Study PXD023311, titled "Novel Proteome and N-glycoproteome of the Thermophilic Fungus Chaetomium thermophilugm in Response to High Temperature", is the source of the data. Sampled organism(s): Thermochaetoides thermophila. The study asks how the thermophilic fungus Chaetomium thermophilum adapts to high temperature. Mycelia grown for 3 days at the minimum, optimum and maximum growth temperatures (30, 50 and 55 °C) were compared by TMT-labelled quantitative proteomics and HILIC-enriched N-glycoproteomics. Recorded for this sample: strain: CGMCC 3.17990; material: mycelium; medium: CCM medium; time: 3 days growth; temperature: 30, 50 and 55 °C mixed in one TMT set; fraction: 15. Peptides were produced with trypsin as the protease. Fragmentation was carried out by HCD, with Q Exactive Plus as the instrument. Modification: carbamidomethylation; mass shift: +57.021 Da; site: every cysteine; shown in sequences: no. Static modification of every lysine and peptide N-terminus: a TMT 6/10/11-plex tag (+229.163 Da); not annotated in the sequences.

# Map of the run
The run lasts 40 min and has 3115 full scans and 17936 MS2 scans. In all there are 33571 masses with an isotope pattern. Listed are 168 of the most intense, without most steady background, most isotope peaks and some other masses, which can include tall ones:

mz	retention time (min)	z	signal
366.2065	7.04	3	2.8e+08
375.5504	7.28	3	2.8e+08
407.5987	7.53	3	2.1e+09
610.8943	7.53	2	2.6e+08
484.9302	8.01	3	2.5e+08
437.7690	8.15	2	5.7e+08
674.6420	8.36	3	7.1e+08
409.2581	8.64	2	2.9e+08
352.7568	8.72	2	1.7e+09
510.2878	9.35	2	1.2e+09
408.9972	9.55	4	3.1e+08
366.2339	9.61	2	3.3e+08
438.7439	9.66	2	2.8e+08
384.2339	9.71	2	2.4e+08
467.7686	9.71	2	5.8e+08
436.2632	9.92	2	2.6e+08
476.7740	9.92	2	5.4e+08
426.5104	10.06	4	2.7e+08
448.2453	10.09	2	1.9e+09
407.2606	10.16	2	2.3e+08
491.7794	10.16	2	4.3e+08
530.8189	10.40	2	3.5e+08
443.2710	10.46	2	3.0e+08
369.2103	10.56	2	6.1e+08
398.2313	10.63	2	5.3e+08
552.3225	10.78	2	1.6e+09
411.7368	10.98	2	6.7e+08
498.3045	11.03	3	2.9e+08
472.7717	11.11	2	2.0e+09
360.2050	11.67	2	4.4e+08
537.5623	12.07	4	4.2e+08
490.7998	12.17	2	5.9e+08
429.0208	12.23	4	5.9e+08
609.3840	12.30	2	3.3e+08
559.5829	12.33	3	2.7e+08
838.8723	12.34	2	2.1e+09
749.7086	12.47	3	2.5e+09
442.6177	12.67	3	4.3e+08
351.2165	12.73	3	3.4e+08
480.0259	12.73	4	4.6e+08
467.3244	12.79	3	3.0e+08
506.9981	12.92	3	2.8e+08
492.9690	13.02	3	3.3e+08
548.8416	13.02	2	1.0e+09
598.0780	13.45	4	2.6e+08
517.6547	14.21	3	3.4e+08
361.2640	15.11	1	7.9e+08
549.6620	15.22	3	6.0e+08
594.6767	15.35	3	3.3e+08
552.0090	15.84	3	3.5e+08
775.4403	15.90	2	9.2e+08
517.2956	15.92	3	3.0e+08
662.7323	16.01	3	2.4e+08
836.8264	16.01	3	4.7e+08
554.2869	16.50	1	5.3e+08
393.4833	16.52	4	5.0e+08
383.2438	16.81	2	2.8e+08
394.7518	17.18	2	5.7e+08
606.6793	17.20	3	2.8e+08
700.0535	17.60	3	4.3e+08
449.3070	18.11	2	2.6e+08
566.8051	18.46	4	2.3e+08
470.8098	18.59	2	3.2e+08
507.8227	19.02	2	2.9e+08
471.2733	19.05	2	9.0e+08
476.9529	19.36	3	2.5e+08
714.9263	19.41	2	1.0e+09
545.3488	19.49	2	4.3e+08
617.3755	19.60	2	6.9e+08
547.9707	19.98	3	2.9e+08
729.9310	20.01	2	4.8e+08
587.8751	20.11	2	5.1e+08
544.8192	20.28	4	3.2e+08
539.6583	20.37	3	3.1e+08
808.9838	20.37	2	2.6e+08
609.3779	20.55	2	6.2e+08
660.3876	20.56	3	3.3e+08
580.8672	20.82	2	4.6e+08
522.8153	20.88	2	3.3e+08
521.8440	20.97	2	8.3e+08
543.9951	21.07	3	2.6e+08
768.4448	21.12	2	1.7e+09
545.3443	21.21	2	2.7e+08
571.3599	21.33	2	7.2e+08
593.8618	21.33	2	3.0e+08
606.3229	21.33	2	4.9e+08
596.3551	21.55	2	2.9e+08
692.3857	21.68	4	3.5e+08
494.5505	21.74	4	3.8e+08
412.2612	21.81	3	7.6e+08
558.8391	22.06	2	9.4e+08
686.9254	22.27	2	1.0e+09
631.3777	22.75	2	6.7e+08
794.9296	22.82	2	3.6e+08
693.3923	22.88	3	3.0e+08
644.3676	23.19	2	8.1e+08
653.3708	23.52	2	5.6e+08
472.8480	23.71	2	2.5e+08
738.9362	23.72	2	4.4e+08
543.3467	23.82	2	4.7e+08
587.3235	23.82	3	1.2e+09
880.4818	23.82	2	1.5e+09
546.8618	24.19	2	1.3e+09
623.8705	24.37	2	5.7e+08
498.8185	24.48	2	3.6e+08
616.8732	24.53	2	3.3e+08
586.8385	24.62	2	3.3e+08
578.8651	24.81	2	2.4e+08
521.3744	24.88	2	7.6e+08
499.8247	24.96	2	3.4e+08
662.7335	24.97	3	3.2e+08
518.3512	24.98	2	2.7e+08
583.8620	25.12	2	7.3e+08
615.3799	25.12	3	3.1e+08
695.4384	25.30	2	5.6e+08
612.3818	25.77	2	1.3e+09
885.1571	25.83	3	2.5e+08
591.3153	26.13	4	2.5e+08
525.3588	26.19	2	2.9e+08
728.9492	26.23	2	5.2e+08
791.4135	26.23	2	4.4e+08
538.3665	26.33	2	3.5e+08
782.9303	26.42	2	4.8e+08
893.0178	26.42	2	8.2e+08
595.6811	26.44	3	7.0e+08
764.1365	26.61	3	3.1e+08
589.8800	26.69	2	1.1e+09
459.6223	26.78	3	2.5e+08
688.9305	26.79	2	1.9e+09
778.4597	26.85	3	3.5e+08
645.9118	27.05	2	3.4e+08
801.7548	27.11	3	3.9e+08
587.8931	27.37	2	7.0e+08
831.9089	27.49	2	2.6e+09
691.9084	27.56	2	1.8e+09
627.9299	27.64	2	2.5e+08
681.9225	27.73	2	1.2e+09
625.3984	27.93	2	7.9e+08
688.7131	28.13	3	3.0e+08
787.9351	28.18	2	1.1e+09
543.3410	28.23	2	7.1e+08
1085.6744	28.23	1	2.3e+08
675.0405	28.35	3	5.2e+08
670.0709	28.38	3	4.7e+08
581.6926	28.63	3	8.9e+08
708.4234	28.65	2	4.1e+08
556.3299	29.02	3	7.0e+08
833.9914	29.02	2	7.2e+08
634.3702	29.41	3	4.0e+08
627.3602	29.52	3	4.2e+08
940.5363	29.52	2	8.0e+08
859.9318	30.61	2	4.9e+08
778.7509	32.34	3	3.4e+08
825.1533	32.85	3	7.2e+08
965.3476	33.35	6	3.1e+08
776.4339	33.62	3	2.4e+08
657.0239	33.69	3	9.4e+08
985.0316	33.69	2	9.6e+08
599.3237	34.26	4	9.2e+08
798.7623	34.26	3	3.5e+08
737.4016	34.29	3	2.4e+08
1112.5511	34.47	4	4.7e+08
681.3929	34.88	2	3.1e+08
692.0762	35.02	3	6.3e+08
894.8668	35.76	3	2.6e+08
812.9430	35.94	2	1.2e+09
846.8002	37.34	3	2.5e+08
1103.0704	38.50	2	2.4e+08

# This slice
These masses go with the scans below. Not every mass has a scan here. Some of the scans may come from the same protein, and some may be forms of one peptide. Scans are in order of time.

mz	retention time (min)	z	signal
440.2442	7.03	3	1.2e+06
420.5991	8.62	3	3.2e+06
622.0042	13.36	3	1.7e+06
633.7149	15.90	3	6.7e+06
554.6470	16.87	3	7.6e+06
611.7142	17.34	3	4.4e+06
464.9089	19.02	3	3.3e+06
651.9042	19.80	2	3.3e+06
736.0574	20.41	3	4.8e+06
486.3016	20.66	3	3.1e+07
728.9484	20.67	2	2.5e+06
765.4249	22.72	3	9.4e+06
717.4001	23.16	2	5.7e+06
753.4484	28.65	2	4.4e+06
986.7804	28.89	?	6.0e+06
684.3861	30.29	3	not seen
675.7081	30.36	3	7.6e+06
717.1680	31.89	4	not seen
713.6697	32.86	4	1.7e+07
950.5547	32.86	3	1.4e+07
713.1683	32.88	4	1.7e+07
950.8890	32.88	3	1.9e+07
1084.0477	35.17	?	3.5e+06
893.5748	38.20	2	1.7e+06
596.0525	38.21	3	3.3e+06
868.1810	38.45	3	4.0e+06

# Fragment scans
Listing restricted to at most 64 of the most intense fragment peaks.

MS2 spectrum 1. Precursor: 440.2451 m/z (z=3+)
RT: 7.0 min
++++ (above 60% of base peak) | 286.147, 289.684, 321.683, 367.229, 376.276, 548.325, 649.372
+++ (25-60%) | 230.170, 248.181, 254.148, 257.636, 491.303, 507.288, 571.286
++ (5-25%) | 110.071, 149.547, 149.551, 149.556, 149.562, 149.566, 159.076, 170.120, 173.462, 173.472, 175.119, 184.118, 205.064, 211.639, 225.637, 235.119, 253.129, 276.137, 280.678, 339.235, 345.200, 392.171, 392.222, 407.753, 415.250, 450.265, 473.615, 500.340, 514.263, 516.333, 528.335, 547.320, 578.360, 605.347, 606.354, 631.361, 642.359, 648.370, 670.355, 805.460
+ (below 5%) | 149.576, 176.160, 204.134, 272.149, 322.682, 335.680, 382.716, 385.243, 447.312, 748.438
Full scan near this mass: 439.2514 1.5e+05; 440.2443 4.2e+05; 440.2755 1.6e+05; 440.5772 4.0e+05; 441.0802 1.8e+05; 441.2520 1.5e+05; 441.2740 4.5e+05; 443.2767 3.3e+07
Likeliest peptide: HM[+15.9949]GVTGDK (prob. 0.99)
From: Long-chain-alcohol oxidase (CTHT_0018560, G0S2U9, Chaetomium thermophilum)
Identified fragments:
376.276  y1
491.303  y2
548.325  y3
649.372  y4
748.438  y5
805.460  y6
367.229  b1
184.118  b1^2
514.263  b2
257.636  b2^2
571.286  b3
286.147  b3^2
670.355  b4
335.680  b4^2
631.361  y4-H2O
450.265  b2-CH4SO
507.288  b3-CH4SO
606.354  b4-CH4SO
339.235  a1
642.359  a4
159.076  int(TG)
205.064  int(M[+15.9949]G)
110.071  immonium H
230.170  tag ion

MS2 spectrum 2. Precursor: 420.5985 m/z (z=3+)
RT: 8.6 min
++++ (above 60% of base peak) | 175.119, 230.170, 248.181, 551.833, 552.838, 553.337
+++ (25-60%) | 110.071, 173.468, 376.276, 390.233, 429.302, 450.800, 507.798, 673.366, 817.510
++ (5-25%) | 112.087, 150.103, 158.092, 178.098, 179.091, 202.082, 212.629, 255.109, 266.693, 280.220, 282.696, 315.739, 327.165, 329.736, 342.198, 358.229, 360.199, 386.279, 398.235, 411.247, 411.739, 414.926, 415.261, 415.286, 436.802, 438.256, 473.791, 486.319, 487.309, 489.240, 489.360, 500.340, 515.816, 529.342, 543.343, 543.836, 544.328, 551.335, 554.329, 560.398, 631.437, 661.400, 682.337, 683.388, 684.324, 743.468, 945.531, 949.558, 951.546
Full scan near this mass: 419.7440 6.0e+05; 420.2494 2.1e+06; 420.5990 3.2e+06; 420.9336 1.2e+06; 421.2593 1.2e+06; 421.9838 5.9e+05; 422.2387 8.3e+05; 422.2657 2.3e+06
Likeliest peptide: KALEANR (prob. 0.99)
From: Pyrimidine-specific carbamoyl phosphate synthase-aspartate carbamoyl transferase (CTHT_0032600, G0S583, Chaetomium thermophilum)
Identified fragments:
175.119  y1
360.199  y3
489.240  y4
673.366  y6
329.736  b2^2
386.279  b3^2
450.800  b4^2
486.319  b5^2
543.343  b6^2
158.092  y1-NH3
414.926  precursor-NH3^3
112.087  immonium R-NH3
230.170  tag ion
415.261  precursor-NH3^3+i

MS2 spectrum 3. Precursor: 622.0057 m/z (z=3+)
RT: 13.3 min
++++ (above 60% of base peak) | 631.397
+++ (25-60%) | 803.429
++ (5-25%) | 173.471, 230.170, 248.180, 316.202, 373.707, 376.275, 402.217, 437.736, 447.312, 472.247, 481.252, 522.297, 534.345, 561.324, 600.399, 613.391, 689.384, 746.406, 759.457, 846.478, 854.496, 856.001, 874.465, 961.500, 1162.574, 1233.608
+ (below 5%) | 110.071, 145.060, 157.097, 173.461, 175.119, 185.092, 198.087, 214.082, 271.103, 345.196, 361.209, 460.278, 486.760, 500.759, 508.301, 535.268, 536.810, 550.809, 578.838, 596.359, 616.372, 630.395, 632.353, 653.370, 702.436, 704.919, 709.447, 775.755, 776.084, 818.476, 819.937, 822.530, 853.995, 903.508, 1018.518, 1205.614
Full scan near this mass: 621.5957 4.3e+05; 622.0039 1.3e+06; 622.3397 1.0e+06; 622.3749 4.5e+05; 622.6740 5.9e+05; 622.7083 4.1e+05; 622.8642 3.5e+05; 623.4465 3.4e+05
Likeliest peptide: MVTAGGGASGSGAPSAK (prob. 0.99)
From: Vacuolar protein sorting-associated protein 45 (CTHT_0023980, G0S539, Chaetomium thermophilum)
Identified fragments:
376.275  y1
447.312  y2
534.345  y3
631.397  y4
316.202  y4^2
702.436  y5
759.457  y6
903.508  y8
361.209  b1
460.278  b2
561.324  b3
689.384  b5
746.406  b6
803.429  b7
874.465  b8
961.500  b9
1018.518  b10
1162.574  b12
1233.608  b13
613.391  y4-H2O
1205.614  a13
145.060  int(SG)
157.097  int(PS-CO)
185.092  int(PS)
230.170  tag ion

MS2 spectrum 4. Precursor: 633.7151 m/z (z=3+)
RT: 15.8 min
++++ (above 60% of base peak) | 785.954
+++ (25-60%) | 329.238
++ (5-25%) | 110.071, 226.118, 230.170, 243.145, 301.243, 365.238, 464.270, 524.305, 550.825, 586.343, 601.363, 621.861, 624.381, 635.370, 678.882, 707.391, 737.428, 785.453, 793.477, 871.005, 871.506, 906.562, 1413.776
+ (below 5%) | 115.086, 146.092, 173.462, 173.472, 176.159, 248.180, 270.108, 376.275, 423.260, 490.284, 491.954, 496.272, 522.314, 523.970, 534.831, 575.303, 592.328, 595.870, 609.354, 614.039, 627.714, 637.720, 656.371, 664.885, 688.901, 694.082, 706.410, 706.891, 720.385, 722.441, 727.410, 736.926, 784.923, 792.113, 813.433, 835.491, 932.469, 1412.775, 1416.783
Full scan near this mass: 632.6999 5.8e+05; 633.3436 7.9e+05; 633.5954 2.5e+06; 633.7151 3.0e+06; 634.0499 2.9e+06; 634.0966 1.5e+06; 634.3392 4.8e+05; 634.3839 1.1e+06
Likeliest peptide: VPPEGPSCLKK (prob. 0.95)
From: Phospho-2-dehydro-3-deoxyheptonate aldolase (CTHT_0044960, G0S988, Chaetomium thermophilum)
Identified fragments:
376.275  y1
595.870  y6^2
624.381  y7^2
688.901  y8^2
737.428  y9^2
491.954  y9^3
785.954  y10^2
524.305  y10^3
329.238  b1
301.243  a1
627.714  precursor-H2O^3
230.170  tag ion

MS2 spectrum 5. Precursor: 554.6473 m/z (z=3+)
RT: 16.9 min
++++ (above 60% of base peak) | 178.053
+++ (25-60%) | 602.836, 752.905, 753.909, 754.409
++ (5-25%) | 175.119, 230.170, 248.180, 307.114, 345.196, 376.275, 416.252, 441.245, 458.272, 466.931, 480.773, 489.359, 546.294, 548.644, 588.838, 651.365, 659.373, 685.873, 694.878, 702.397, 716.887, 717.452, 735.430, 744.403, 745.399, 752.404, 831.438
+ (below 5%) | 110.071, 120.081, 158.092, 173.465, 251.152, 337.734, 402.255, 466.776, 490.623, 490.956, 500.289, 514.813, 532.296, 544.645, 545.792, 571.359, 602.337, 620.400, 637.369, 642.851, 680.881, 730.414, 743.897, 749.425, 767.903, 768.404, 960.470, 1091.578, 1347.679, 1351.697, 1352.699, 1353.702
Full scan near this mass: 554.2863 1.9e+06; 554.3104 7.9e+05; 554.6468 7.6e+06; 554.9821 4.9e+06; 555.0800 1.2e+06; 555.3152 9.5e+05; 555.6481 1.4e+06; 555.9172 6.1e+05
Likeliest peptide: DKEEMLPSVR (prob. 0.99)
From: Pyrimidine-specific carbamoyl phosphate synthase-aspartate carbamoyl transferase (CTHT_0032600, G0S583, Chaetomium thermophilum)
Identified fragments:
175.119  y1
458.272  y4
571.359  y5
702.397  y6
831.438  y7
659.373  y9^2
345.196  b1
416.252  b3^2
480.773  b4^2
1091.578  b5
546.294  b5^2
602.836  b6^2
651.365  b7^2
694.878  b8^2
158.092  y1-NH3
441.245  y4-NH3
642.851  b7-NH3^2
685.873  b8-H2O^2
548.644  precursor-H2O^3
230.170  tag ion

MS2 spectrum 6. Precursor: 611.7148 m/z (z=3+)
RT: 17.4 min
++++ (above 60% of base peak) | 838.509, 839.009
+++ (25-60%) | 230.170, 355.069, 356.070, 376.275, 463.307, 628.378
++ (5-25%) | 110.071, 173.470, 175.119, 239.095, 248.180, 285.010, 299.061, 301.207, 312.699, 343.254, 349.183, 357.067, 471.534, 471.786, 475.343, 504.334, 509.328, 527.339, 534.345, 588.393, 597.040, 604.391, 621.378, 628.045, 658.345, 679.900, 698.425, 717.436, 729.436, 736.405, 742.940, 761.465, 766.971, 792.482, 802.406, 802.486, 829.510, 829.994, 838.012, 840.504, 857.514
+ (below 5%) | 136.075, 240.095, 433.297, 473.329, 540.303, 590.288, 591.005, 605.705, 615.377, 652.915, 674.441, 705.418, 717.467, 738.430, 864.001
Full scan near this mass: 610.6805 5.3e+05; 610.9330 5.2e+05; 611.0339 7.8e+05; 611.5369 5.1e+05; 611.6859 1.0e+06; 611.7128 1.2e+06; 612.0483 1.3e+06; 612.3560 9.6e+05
Likeliest peptide: AVEETKLEVK (prob. 0.90)
From: Uncharacterized protein (CTHT_0052820, G0SDS5, Chaetomium thermophilum)
Identified fragments:
376.275  y1
475.343  y2
604.391  y3
717.467  y4
588.393  y6^2
652.915  y7^2
717.436  y8^2
766.971  y9^2
301.207  b1
615.377  b7^2
679.900  b8^2
729.436  b9^2
605.705  precursor-H2O^3
230.170  tag ion

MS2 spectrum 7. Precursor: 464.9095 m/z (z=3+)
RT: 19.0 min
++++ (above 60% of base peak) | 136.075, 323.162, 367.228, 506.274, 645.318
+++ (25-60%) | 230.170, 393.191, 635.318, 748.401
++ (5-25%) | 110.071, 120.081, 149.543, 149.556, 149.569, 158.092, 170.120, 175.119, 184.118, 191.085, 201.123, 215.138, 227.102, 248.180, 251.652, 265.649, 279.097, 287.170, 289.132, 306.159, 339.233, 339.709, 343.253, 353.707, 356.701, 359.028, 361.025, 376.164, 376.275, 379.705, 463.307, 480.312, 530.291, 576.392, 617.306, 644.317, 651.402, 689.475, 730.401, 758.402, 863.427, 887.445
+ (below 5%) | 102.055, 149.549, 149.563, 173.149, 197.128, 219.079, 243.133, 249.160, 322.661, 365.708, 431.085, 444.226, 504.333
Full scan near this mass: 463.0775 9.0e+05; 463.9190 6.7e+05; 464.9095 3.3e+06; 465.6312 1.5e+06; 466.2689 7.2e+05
Likeliest peptide: HYDLEISMR (prob. 0.99)
From: Pyrimidine-specific carbamoyl phosphate synthase-aspartate carbamoyl transferase (CTHT_0032600, G0S583, Chaetomium thermophilum)
Identified fragments:
175.119  y1
306.159  y2
393.191  y3
506.274  y4
635.318  y5
748.401  y6
863.427  y7
367.228  b1
184.118  b1^2
530.291  b2
265.649  b2^2
645.318  b3
323.162  b3^2
758.402  b4
379.705  b4^2
887.445  b5
444.226  b5^2
158.092  y1-NH3
289.132  y2-NH3
376.164  y3-NH3
617.306  y5-H2O
339.233  a1
191.085  int(SM-CO)
201.123  int(IS)
215.138  int(LE-CO)
219.079  int(SM)
243.133  int(LE)
279.097  int(YD)
102.055  immonium E
110.071  immonium H
136.075  immonium Y
230.170  tag ion

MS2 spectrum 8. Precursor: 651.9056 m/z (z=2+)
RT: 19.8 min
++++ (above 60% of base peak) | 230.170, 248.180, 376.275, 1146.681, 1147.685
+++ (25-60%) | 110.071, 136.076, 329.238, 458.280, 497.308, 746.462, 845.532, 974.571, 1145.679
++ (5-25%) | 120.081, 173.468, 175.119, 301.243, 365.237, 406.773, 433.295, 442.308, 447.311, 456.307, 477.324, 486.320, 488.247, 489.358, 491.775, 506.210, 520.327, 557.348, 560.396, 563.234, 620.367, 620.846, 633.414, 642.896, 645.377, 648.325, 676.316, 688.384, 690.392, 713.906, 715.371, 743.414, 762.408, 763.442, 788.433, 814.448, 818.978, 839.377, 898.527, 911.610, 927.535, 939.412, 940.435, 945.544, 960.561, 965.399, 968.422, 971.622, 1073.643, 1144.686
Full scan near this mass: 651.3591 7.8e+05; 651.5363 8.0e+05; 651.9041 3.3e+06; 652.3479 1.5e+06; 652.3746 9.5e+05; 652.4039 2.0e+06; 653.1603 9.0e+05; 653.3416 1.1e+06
Likeliest peptide: VEVGEALK (prob. 0.99)
From: Uncharacterized protein (CTHT_0052820, G0SDS5, Chaetomium thermophilum)
Identified fragments:
376.275  y1
489.358  y2
560.396  y3
746.462  y5
845.532  y6
974.571  y7
329.238  b1
458.280  b2
557.348  b3
743.414  b5
814.448  b6
927.535  b7
301.243  a1
642.896  precursor-H2O^2
230.170  tag ion

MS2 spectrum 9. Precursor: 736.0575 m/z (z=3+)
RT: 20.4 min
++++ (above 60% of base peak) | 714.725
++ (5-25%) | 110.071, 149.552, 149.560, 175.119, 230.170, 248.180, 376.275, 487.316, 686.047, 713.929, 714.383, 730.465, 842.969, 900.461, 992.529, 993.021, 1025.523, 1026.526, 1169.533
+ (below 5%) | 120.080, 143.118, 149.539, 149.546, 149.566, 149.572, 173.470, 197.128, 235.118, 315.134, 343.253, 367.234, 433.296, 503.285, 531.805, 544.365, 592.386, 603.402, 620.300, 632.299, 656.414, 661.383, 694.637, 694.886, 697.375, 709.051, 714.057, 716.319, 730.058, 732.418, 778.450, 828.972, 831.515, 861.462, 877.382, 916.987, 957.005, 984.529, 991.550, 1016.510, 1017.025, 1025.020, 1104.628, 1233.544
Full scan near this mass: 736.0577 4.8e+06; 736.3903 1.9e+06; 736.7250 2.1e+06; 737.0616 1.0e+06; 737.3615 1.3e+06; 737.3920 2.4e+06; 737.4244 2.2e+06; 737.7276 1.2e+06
Likeliest peptide: ICIKPLQDEEM[+15.9949]AER (prob. 0.90)
From: C2H2-type domain-containing protein (CTHT_0031440, G0S4L6, Chaetomium thermophilum)
Identified fragments:
175.119  y1
1233.544  y10
343.253  b1
503.285  b2
487.316  b4^2
592.386  b6^2
656.414  b7^2
713.929  b8^2
778.450  b9^2
842.969  b10^2
716.319  y6-CH4SO
714.725  precursor-CH4SO^3
730.058  precursor-H2O^3
230.170  tag ion

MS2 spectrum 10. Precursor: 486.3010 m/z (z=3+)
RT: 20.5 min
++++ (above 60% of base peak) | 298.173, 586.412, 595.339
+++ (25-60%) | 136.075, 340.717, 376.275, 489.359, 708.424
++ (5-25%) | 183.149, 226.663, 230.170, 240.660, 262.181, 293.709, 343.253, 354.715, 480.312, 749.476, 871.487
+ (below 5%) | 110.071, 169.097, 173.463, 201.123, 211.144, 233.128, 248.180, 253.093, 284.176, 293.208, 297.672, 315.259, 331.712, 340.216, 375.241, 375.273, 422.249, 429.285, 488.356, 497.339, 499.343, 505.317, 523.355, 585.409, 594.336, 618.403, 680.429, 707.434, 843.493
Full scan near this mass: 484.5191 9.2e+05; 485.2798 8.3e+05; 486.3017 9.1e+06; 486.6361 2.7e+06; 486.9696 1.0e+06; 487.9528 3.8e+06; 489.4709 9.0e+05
Likeliest peptide: IHDIYPLK (prob. 0.99)
From: Probable quinone oxidoreductase (CTHT_0037650, G0S805, Chaetomium thermophilum)
Identified fragments:
376.275  y1
489.359  y2
586.412  y3
293.709  y3^2
749.476  y4
375.241  y4^2
343.253  b1
480.312  b2
240.660  b2^2
595.339  b3
298.173  b3^2
708.424  b4
354.715  b4^2
871.487  b5
315.259  a1
680.429  a4
843.493  a5
183.149  int(PL-CO)
211.144  int(PL)
253.093  int(HD)
110.071  immonium H
136.075  immonium Y
230.170  tag ion

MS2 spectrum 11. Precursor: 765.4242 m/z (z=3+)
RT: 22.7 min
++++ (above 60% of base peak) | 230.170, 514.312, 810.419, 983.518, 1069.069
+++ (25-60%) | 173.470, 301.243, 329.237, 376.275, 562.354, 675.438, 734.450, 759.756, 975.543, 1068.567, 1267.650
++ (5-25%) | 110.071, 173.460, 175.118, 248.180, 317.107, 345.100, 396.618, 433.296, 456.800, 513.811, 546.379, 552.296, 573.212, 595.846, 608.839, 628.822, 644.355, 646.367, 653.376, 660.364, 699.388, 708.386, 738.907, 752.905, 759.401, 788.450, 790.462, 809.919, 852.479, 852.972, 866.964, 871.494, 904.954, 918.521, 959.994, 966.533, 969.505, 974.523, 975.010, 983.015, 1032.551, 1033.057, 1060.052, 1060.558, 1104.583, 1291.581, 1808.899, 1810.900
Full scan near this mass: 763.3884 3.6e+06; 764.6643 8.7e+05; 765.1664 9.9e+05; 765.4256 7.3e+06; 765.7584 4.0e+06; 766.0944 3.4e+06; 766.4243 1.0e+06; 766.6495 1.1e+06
Likeliest peptide: VPKEDYEGQDLWK (prob. 0.99)
From: Putative mitochondrion protein (CTHT_0058180, G0SCR7, Chaetomium thermophilum)
Identified fragments:
376.275  y1
562.354  y2
675.438  y3
790.462  y4
918.521  y5
975.543  y6
1104.583  y7
1267.650  y8
983.518  y12^2
329.237  b1
456.800  b4^2
514.312  b5^2
595.846  b6^2
660.364  b7^2
752.905  b9^2
810.419  b10^2
866.964  b11^2
959.994  b12^2
975.010  y12-NH3^2
301.243  a1
759.756  precursor-NH3^3
699.388  int(PKED)
230.170  tag ion

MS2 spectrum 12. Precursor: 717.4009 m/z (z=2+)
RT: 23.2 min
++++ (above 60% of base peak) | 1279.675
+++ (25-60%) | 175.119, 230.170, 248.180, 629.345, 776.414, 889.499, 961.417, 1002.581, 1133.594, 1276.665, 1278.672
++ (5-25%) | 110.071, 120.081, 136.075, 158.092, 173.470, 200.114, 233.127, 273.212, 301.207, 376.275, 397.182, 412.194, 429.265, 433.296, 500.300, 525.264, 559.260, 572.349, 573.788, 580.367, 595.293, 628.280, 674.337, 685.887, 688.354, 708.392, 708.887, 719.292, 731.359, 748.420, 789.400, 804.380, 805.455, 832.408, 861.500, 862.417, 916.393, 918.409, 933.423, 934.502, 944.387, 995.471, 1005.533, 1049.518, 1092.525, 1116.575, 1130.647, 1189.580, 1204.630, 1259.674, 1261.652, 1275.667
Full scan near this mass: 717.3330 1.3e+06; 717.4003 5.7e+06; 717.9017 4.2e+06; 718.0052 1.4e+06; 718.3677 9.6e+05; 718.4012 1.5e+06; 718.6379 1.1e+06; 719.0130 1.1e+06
Likeliest peptide: AQAEFLLQER (prob. 0.99)
From: Uncharacterized protein (CTHT_0049200, G0SB79, Chaetomium thermophilum)
Identified fragments:
175.119  y1
805.455  y6
934.502  y7
1005.533  y8
1133.594  y9
301.207  b1
429.265  b2
500.300  b3
629.345  b4
776.414  b5
889.499  b6
1002.581  b7
1130.647  b8
1259.674  b9
158.092  y1-NH3
1116.575  y9-NH3
273.212  a1
748.420  a5
861.500  a6
708.392  precursor-H2O^2
708.887  precursor-NH3^2
120.081  immonium F
230.170  tag ion

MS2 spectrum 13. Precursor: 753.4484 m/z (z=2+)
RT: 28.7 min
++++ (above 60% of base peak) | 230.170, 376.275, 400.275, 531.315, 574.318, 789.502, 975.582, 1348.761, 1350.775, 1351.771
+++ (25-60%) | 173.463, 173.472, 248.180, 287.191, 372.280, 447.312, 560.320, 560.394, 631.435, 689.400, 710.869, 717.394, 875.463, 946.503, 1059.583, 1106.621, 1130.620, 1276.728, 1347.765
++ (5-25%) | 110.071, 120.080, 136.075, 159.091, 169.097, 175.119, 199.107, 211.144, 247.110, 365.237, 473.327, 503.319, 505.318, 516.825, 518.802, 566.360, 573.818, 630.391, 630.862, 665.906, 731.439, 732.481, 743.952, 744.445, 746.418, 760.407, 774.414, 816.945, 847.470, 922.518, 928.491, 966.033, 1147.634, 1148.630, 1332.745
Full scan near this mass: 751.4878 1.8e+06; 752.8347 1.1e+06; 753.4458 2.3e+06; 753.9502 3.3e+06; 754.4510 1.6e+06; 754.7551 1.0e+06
Likeliest peptide: GIMWGTALAK (prob. 0.99)
From: DNA-directed RNA polymerase-like protein (CTHT_0037150, G0S7V7, Chaetomium thermophilum)
Identified fragments:
376.275  y1
447.312  y2
560.394  y3
631.435  y4
732.481  y5
789.502  y6
975.582  y7
1106.621  y8
287.191  b1
400.275  b2
531.315  b3
717.394  b4
774.414  b5
875.463  b6
946.503  b7
1059.583  b8
1130.620  b9
928.491  b7-H2O
372.280  a2
503.319  a3
689.400  a4
746.418  a5
847.470  a6
744.445  precursor-H2O^2
159.091  immonium W
230.170  tag ion

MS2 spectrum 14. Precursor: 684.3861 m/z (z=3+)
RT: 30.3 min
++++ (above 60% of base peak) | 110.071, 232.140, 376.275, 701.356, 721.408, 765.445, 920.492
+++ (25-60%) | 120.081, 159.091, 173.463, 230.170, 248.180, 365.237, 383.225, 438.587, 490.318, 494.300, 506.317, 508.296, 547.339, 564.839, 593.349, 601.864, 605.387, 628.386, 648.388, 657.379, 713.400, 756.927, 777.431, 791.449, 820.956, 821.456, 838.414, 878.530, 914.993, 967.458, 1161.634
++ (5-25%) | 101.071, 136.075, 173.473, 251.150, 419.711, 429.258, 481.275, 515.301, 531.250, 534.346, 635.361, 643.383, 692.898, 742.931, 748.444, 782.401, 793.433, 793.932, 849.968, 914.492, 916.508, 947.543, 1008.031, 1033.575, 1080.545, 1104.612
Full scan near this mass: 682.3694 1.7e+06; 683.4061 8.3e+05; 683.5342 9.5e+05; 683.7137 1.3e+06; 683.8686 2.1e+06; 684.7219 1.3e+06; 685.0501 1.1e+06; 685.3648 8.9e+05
Likeliest peptide: IYVGEELAGLETGNK (prob. 0.99)
From: Uncharacterized protein (CTHT_0010320, G0S0K3, Chaetomium thermophilum)
Identified fragments:
376.275  y1
490.318  y2
547.339  y3
648.388  y4
777.431  y5
947.543  y7
506.317  b2
605.387  b3
791.449  b5
920.492  b6
1033.575  b7
1104.612  b8
1161.634  b9
136.075  immonium Y
230.170  tag ion

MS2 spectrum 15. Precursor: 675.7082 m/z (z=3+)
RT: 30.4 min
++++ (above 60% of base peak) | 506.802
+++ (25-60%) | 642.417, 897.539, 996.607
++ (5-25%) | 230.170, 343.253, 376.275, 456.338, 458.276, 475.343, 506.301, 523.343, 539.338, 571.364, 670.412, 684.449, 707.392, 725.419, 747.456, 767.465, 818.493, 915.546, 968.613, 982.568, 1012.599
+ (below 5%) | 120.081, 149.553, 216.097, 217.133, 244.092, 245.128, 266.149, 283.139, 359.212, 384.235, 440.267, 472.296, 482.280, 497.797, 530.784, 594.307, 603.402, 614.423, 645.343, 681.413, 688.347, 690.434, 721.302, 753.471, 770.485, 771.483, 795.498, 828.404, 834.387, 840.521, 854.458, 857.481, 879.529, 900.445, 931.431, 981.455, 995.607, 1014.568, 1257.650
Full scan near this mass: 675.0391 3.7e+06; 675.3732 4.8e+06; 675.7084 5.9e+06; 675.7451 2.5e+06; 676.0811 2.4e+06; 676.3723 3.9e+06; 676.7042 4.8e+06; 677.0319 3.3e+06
Likeliest peptide: EIVLSQDQDPFFK selected as M+1 (prob. 0.99)
From: Vacuolar protein sorting-associated protein 45 (CTHT_0023980, G0S539, Chaetomium thermophilum)
Identified fragments:
376.275  y1
523.343  y2
670.412  y3
767.465  y4
384.235  y4^2
359.212  b1
472.296  b2
571.364  b3
684.449  b4
771.483  b5
1014.568  b7
1257.650  b9
753.471  b5-H2O
120.081  immonium F
230.170  tag ion

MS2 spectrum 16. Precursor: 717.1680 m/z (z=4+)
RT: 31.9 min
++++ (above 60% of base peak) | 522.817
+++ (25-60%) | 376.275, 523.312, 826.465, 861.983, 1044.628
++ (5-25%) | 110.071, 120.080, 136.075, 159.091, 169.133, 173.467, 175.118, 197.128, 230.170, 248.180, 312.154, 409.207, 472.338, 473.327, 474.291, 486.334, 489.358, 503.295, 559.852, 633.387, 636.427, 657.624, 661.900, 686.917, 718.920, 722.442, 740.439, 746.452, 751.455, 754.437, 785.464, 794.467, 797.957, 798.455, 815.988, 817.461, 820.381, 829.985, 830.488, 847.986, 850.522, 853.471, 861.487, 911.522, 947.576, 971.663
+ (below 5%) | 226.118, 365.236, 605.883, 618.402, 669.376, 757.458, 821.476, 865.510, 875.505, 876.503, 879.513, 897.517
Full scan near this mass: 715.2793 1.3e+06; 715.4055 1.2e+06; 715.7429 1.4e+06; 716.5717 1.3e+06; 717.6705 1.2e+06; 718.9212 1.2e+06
Likeliest peptide: KGTLIM[+15.9949]FGNASGAVPPVDLFK (prob. 0.98)
From: Probable quinone oxidoreductase (CTHT_0037650, G0S805, Chaetomium thermophilum)
Identified fragments:
376.275  y1
636.427  y3
751.455  y4
850.522  y5
947.576  y6
474.291  y6^2
1044.628  y7
522.817  y7^2
971.663  b5
486.334  b5^2
559.852  b6^2
633.387  b7^2
661.900  b8^2
718.920  b9^2
754.437  b10^2
797.957  b11^2
826.465  b12^2
861.983  b13^2
911.522  b14^2
817.461  b12-H2O^2
853.471  b13-NH3^2
169.133  int(VP-CO)
197.128  int(VP)
312.154  int(PVD)
409.207  int(PPVD)
120.080  immonium F
230.170  tag ion
798.455  b11^2+i

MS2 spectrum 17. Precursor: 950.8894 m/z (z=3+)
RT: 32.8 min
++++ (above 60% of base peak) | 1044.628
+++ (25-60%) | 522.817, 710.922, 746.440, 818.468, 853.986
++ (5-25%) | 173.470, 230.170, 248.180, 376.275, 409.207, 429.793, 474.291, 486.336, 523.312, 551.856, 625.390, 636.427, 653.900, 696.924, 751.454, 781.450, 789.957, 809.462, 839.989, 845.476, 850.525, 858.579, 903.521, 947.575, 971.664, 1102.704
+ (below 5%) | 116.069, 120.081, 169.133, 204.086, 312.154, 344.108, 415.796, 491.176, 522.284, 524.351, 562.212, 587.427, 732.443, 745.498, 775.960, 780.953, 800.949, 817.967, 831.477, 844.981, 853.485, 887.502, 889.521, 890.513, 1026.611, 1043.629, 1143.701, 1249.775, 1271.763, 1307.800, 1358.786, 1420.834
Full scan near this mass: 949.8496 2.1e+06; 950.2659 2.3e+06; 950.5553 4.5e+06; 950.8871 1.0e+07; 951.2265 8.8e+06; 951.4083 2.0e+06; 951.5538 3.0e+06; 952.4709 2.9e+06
Likeliest peptide: KGTLIMFGNASGAVPPVDLFK selected as M+1 (prob. 0.99)
From: Probable quinone oxidoreductase (CTHT_0037650, G0S805, Chaetomium thermophilum)
Identified fragments:
376.275  y1
636.427  y3
751.454  y4
850.525  y5
947.575  y6
474.291  y6^2
1044.628  y7
522.817  y7^2
1143.701  y8
1271.763  y10
1358.786  y11
800.949  y14^2
587.427  b1
745.498  b3
858.579  b4
429.793  b4^2
971.664  b5
486.336  b5^2
1102.704  b6
551.856  b6^2
1249.775  b7
625.390  b7^2
653.900  b8^2
1420.834  b9
710.922  b9^2
746.440  b10^2
789.957  b11^2
818.468  b12^2
853.986  b13^2
903.521  b14^2
1026.611  y7-H2O
780.953  b11-H2O^2
781.450  b11-NH3^2
809.462  b12-H2O^2
844.981  b13-H2O^2
845.476  b13-NH3^2
312.154  int(PVD)
409.207  int(PPVD)
120.081  immonium F
230.170  tag ion

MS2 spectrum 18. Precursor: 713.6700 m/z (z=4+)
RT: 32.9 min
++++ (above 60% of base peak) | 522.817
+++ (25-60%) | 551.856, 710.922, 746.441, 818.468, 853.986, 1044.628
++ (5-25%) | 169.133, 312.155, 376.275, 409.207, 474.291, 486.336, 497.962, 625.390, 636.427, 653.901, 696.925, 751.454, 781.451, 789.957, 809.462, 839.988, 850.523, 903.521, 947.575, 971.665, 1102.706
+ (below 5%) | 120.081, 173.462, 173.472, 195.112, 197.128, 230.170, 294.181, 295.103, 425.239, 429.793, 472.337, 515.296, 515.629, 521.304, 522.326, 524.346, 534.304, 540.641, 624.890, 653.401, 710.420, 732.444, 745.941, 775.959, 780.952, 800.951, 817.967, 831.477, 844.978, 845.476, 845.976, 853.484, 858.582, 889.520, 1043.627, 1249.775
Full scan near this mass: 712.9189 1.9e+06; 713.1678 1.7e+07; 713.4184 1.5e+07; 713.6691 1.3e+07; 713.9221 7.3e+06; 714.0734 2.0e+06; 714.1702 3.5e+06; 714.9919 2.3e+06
Likeliest peptide: KGTLIMFGNASGAVPPVDLFK selected as M+2 (prob. 0.99)
From: Probable quinone oxidoreductase (CTHT_0037650, G0S805, Chaetomium thermophilum)
Identified fragments:
376.275  y1
636.427  y3
751.454  y4
850.523  y5
947.575  y6
474.291  y6^2
1044.628  y7
522.817  y7^2
800.951  y14^2
858.582  b4
429.793  b4^2
971.665  b5
486.336  b5^2
1102.706  b6
551.856  b6^2
1249.775  b7
625.390  b7^2
653.901  b8^2
710.922  b9^2
746.441  b10^2
789.957  b11^2
818.468  b12^2
853.986  b13^2
903.521  b14^2
780.952  b11-H2O^2
781.451  b11-NH3^2
809.462  b12-H2O^2
844.978  b13-H2O^2
845.476  b13-NH3^2
169.133  int(VP-CO)
195.112  int(PP)
197.128  int(VP)
294.181  int(VPP)
312.155  int(PVD)
409.207  int(PPVD)
425.239  int(PVDL)
120.081  immonium F
230.170  tag ion
845.976  b13-NH3^2+i

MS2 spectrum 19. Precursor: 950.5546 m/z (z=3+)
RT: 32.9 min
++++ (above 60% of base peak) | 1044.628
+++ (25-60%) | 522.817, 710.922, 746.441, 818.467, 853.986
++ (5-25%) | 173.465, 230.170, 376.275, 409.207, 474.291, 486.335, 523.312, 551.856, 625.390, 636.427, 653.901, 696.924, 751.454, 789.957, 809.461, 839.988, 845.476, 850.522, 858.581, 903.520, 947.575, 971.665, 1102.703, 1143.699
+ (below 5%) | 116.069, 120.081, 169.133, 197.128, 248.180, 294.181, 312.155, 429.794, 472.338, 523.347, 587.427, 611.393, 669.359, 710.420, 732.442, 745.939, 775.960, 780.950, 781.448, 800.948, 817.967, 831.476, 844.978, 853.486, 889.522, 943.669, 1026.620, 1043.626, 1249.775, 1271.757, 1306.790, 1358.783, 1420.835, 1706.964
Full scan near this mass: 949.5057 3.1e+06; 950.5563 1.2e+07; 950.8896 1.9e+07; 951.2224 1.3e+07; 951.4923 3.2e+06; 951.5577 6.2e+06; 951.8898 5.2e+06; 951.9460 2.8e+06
Compared with scan 16, the neutral mass is about 16.00 Da lighter. Recurring here: scan 16's y1, y3, y4, y5, y6, y6^2, y7 and y7^2. Moved by the same mass, divided by the ion's charge: that scan's b6^2 to 551.856, b7^2 to 625.390, b8^2 to 653.901, b9^2 to 710.922, b10^2 to 746.441.
Likeliest peptide: KGTLIMFGNASGAVPPVDLFK (prob. 0.99)
From: Probable quinone oxidoreductase (CTHT_0037650, G0S805, Chaetomium thermophilum)
Identified fragments:
376.275  y1
523.347  y2
636.427  y3
751.454  y4
850.522  y5
947.575  y6
474.291  y6^2
1044.628  y7
522.817  y7^2
1143.699  y8
1271.757  y10
1358.783  y11
800.948  y14^2
587.427  b1
858.581  b4
429.794  b4^2
971.665  b5
486.335  b5^2
1102.703  b6
551.856  b6^2
1249.775  b7
625.390  b7^2
1306.790  b8
653.901  b8^2
1420.835  b9
710.922  b9^2
746.441  b10^2
789.957  b11^2
818.467  b12^2
1706.964  b13
853.986  b13^2
903.520  b14^2
1026.620  y7-H2O
780.950  b11-H2O^2
781.448  b11-NH3^2
809.461  b12-H2O^2
844.978  b13-H2O^2
845.476  b13-NH3^2
943.669  a5
169.133  int(VP-CO)
197.128  int(VP)
294.181  int(VPP)
312.155  int(PVD)
409.207  int(PPVD)
669.359  int(PPVDLF)
120.081  immonium F
230.170  tag ion

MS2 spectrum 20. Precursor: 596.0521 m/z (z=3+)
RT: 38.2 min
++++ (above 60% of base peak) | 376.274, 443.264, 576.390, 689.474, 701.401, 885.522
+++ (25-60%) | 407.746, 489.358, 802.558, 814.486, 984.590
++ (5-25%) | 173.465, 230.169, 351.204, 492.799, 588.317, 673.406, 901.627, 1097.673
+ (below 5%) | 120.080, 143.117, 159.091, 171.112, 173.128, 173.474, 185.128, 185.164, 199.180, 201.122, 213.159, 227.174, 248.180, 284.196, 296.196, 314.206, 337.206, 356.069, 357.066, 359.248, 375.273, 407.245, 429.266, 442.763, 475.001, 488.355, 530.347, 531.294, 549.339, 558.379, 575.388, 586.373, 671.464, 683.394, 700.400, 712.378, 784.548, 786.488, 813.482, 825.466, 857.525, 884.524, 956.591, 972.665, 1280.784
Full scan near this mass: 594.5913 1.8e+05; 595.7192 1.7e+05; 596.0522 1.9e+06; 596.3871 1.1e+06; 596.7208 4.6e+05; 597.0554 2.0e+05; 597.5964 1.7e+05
Likeliest peptide: ATEGIIAVLLSLK (prob. 0.99)
From: Vacuolar protein sorting-associated protein 45 (CTHT_0023980, G0S539, Chaetomium thermophilum)
Identified fragments:
376.274  y1
489.358  y2
576.390  y3
689.474  y4
802.558  y5
901.627  y6
972.665  y7
531.294  b3
588.317  b4
701.401  b5
814.486  b6
885.522  b7
984.590  b8
1097.673  b9
359.248  y1-NH3
558.379  y3-H2O
671.464  y4-H2O
784.548  y5-H2O
683.394  b5-H2O
673.406  a5
786.488  a6
857.525  a7
956.591  a8
143.117  int(GI-CO)
171.112  int(GI)
173.128  int(LS-CO)
185.128  int(IA)
185.164  int(VL-CO)
199.180  int(II-CO)
201.122  int(LS)
213.159  int(VL)
227.174  int(II)
284.196  int(GII)
296.196  int(LLS-H2O)
314.206  int(LLS)
230.169  tag ion

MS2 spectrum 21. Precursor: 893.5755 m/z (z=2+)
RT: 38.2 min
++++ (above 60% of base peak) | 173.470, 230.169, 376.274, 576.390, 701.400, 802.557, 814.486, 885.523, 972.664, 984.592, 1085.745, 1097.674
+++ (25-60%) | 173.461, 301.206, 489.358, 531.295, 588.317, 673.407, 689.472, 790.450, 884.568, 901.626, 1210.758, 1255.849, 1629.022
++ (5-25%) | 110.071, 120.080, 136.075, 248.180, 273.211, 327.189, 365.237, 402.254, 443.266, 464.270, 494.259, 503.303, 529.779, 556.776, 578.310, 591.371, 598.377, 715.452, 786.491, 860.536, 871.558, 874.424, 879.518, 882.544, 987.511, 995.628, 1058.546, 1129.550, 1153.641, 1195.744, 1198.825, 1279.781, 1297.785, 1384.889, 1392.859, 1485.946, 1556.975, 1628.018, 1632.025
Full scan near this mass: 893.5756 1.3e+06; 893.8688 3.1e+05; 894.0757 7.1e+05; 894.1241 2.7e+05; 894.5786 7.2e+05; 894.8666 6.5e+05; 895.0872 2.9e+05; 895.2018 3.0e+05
The same neutral mass as scan 20, in a different charge state and at about the same time. Shared peaks include that scan's b9, y1, y2, y3, y4, y5, y6 and y7.
Likeliest peptide: ATEGIIAVLLSLK (prob. 0.99)
From: Vacuolar protein sorting-associated protein 45 (CTHT_0023980, G0S539, Chaetomium thermophilum)
Identified fragments:
376.274  y1
489.358  y2
576.390  y3
689.472  y4
802.557  y5
901.626  y6
972.664  y7
1085.745  y8
1198.825  y9
1255.849  y10
1384.889  y11
1485.946  y12
301.206  b1
402.254  b2
531.295  b3
588.317  b4
701.400  b5
814.486  b6
885.523  b7
984.592  b8
1097.674  b9
1210.758  b10
1297.785  b11
1279.781  b11-H2O
1392.859  b12-H2O
273.211  a1
503.303  a3
673.407  a5
786.491  a6
884.568  precursor-H2O^2
230.169  tag ion

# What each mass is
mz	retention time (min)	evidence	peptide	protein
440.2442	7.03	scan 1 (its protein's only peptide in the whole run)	HM[+15.9949]GVTGDK	Long-chain-alcohol oxidase (G0S2U9) (rests on one peptide)
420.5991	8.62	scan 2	KALEANR	Pyrimidine-specific carbamoyl phosphate synthase-aspartate carbamoyl transferase (G0S583)
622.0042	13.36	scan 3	MVTAGGGASGSGAPSAK	Vacuolar protein sorting-associated protein 45 (G0S539)
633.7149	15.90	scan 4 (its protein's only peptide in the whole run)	VPPEGPSCLKK	Phospho-2-dehydro-3-deoxyheptonate aldolase (G0S988) (rests on one peptide)
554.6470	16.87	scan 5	DKEEMLPSVR	Pyrimidine-specific carbamoyl phosphate synthase-aspartate carbamoyl transferase (G0S583)
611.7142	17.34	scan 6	AVEETKLEVK	Uncharacterized protein (G0SDS5)
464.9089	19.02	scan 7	HYDLEISMR	Pyrimidine-specific carbamoyl phosphate synthase-aspartate carbamoyl transferase (G0S583)
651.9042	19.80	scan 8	VEVGEALK	Uncharacterized protein (G0SDS5)
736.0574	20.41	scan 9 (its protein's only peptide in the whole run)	ICIKPLQDEEM[+15.9949]AER	C2H2-type domain-containing protein (G0S4L6) (rests on one peptide)
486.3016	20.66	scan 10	IHDIYPLK	Probable quinone oxidoreductase (G0S805)
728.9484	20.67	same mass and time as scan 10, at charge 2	IHDIYPLK	Probable quinone oxidoreductase (G0S805)
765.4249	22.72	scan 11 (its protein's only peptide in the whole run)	VPKEDYEGQDLWK	Putative mitochondrion protein (G0SCR7) (rests on one peptide)
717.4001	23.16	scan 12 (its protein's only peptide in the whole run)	AQAEFLLQER	Uncharacterized protein (G0SB79) (rests on one peptide)
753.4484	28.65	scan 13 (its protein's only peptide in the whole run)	GIMWGTALAK	DNA-directed RNA polymerase-like protein (G0S7V7) (rests on one peptide)
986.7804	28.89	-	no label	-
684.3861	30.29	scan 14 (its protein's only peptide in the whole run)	IYVGEELAGLETGNK	Uncharacterized protein (G0S0K3) (rests on one peptide)
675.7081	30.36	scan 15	EIVLSQDQDPFFK selected as M+1	Vacuolar protein sorting-associated protein 45 (G0S539)
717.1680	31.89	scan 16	KGTLIM[+15.9949]FGNASGAVPPVDLFK	Probable quinone oxidoreductase (G0S805)
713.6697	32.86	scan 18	KGTLIMFGNASGAVPPVDLFK selected as M+2	Probable quinone oxidoreductase (G0S805)
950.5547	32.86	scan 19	KGTLIMFGNASGAVPPVDLFK	Probable quinone oxidoreductase (G0S805)
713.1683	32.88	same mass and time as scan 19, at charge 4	KGTLIMFGNASGAVPPVDLFK	Probable quinone oxidoreductase (G0S805)
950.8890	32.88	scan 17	KGTLIMFGNASGAVPPVDLFK selected as M+1	Probable quinone oxidoreductase (G0S805)
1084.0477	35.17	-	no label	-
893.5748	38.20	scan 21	ATEGIIAVLLSLK	Vacuolar protein sorting-associated protein 45 (G0S539)
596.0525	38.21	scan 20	ATEGIIAVLLSLK	Vacuolar protein sorting-associated protein 45 (G0S539)
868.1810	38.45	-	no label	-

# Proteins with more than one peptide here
- Scans 2, 5 and 7: 3 peptides of Pyrimidine-specific carbamoyl phosphate synthase-aspartate carbamoyl transferase (CTHT_0032600, G0S583, Chaetomium thermophilum). These scans cover residues 304-310, 1389-1398 and 1505-1513 of its 2253 residues.
- Scans 3, 15, 20 and 21: 3 peptides of Vacuolar protein sorting-associated protein 45 (CTHT_0023980, G0S539, Chaetomium thermophilum). These scans cover residues 14-30, 173-185 and 276-288 of its 624 residues.
- Scans 6 and 8: 2 peptides of Uncharacterized protein (CTHT_0052820, G0SDS5, Chaetomium thermophilum). These scans cover residues 182-191 and 5627-5634 of its 6883 residues.
- Scans 10, 16, 17, 18 and 19: 2 peptides of Probable quinone oxidoreductase (CTHT_0037650, G0S805, Chaetomium thermophilum). These scans cover residues 248-268 and 311-318 of its 340 residues.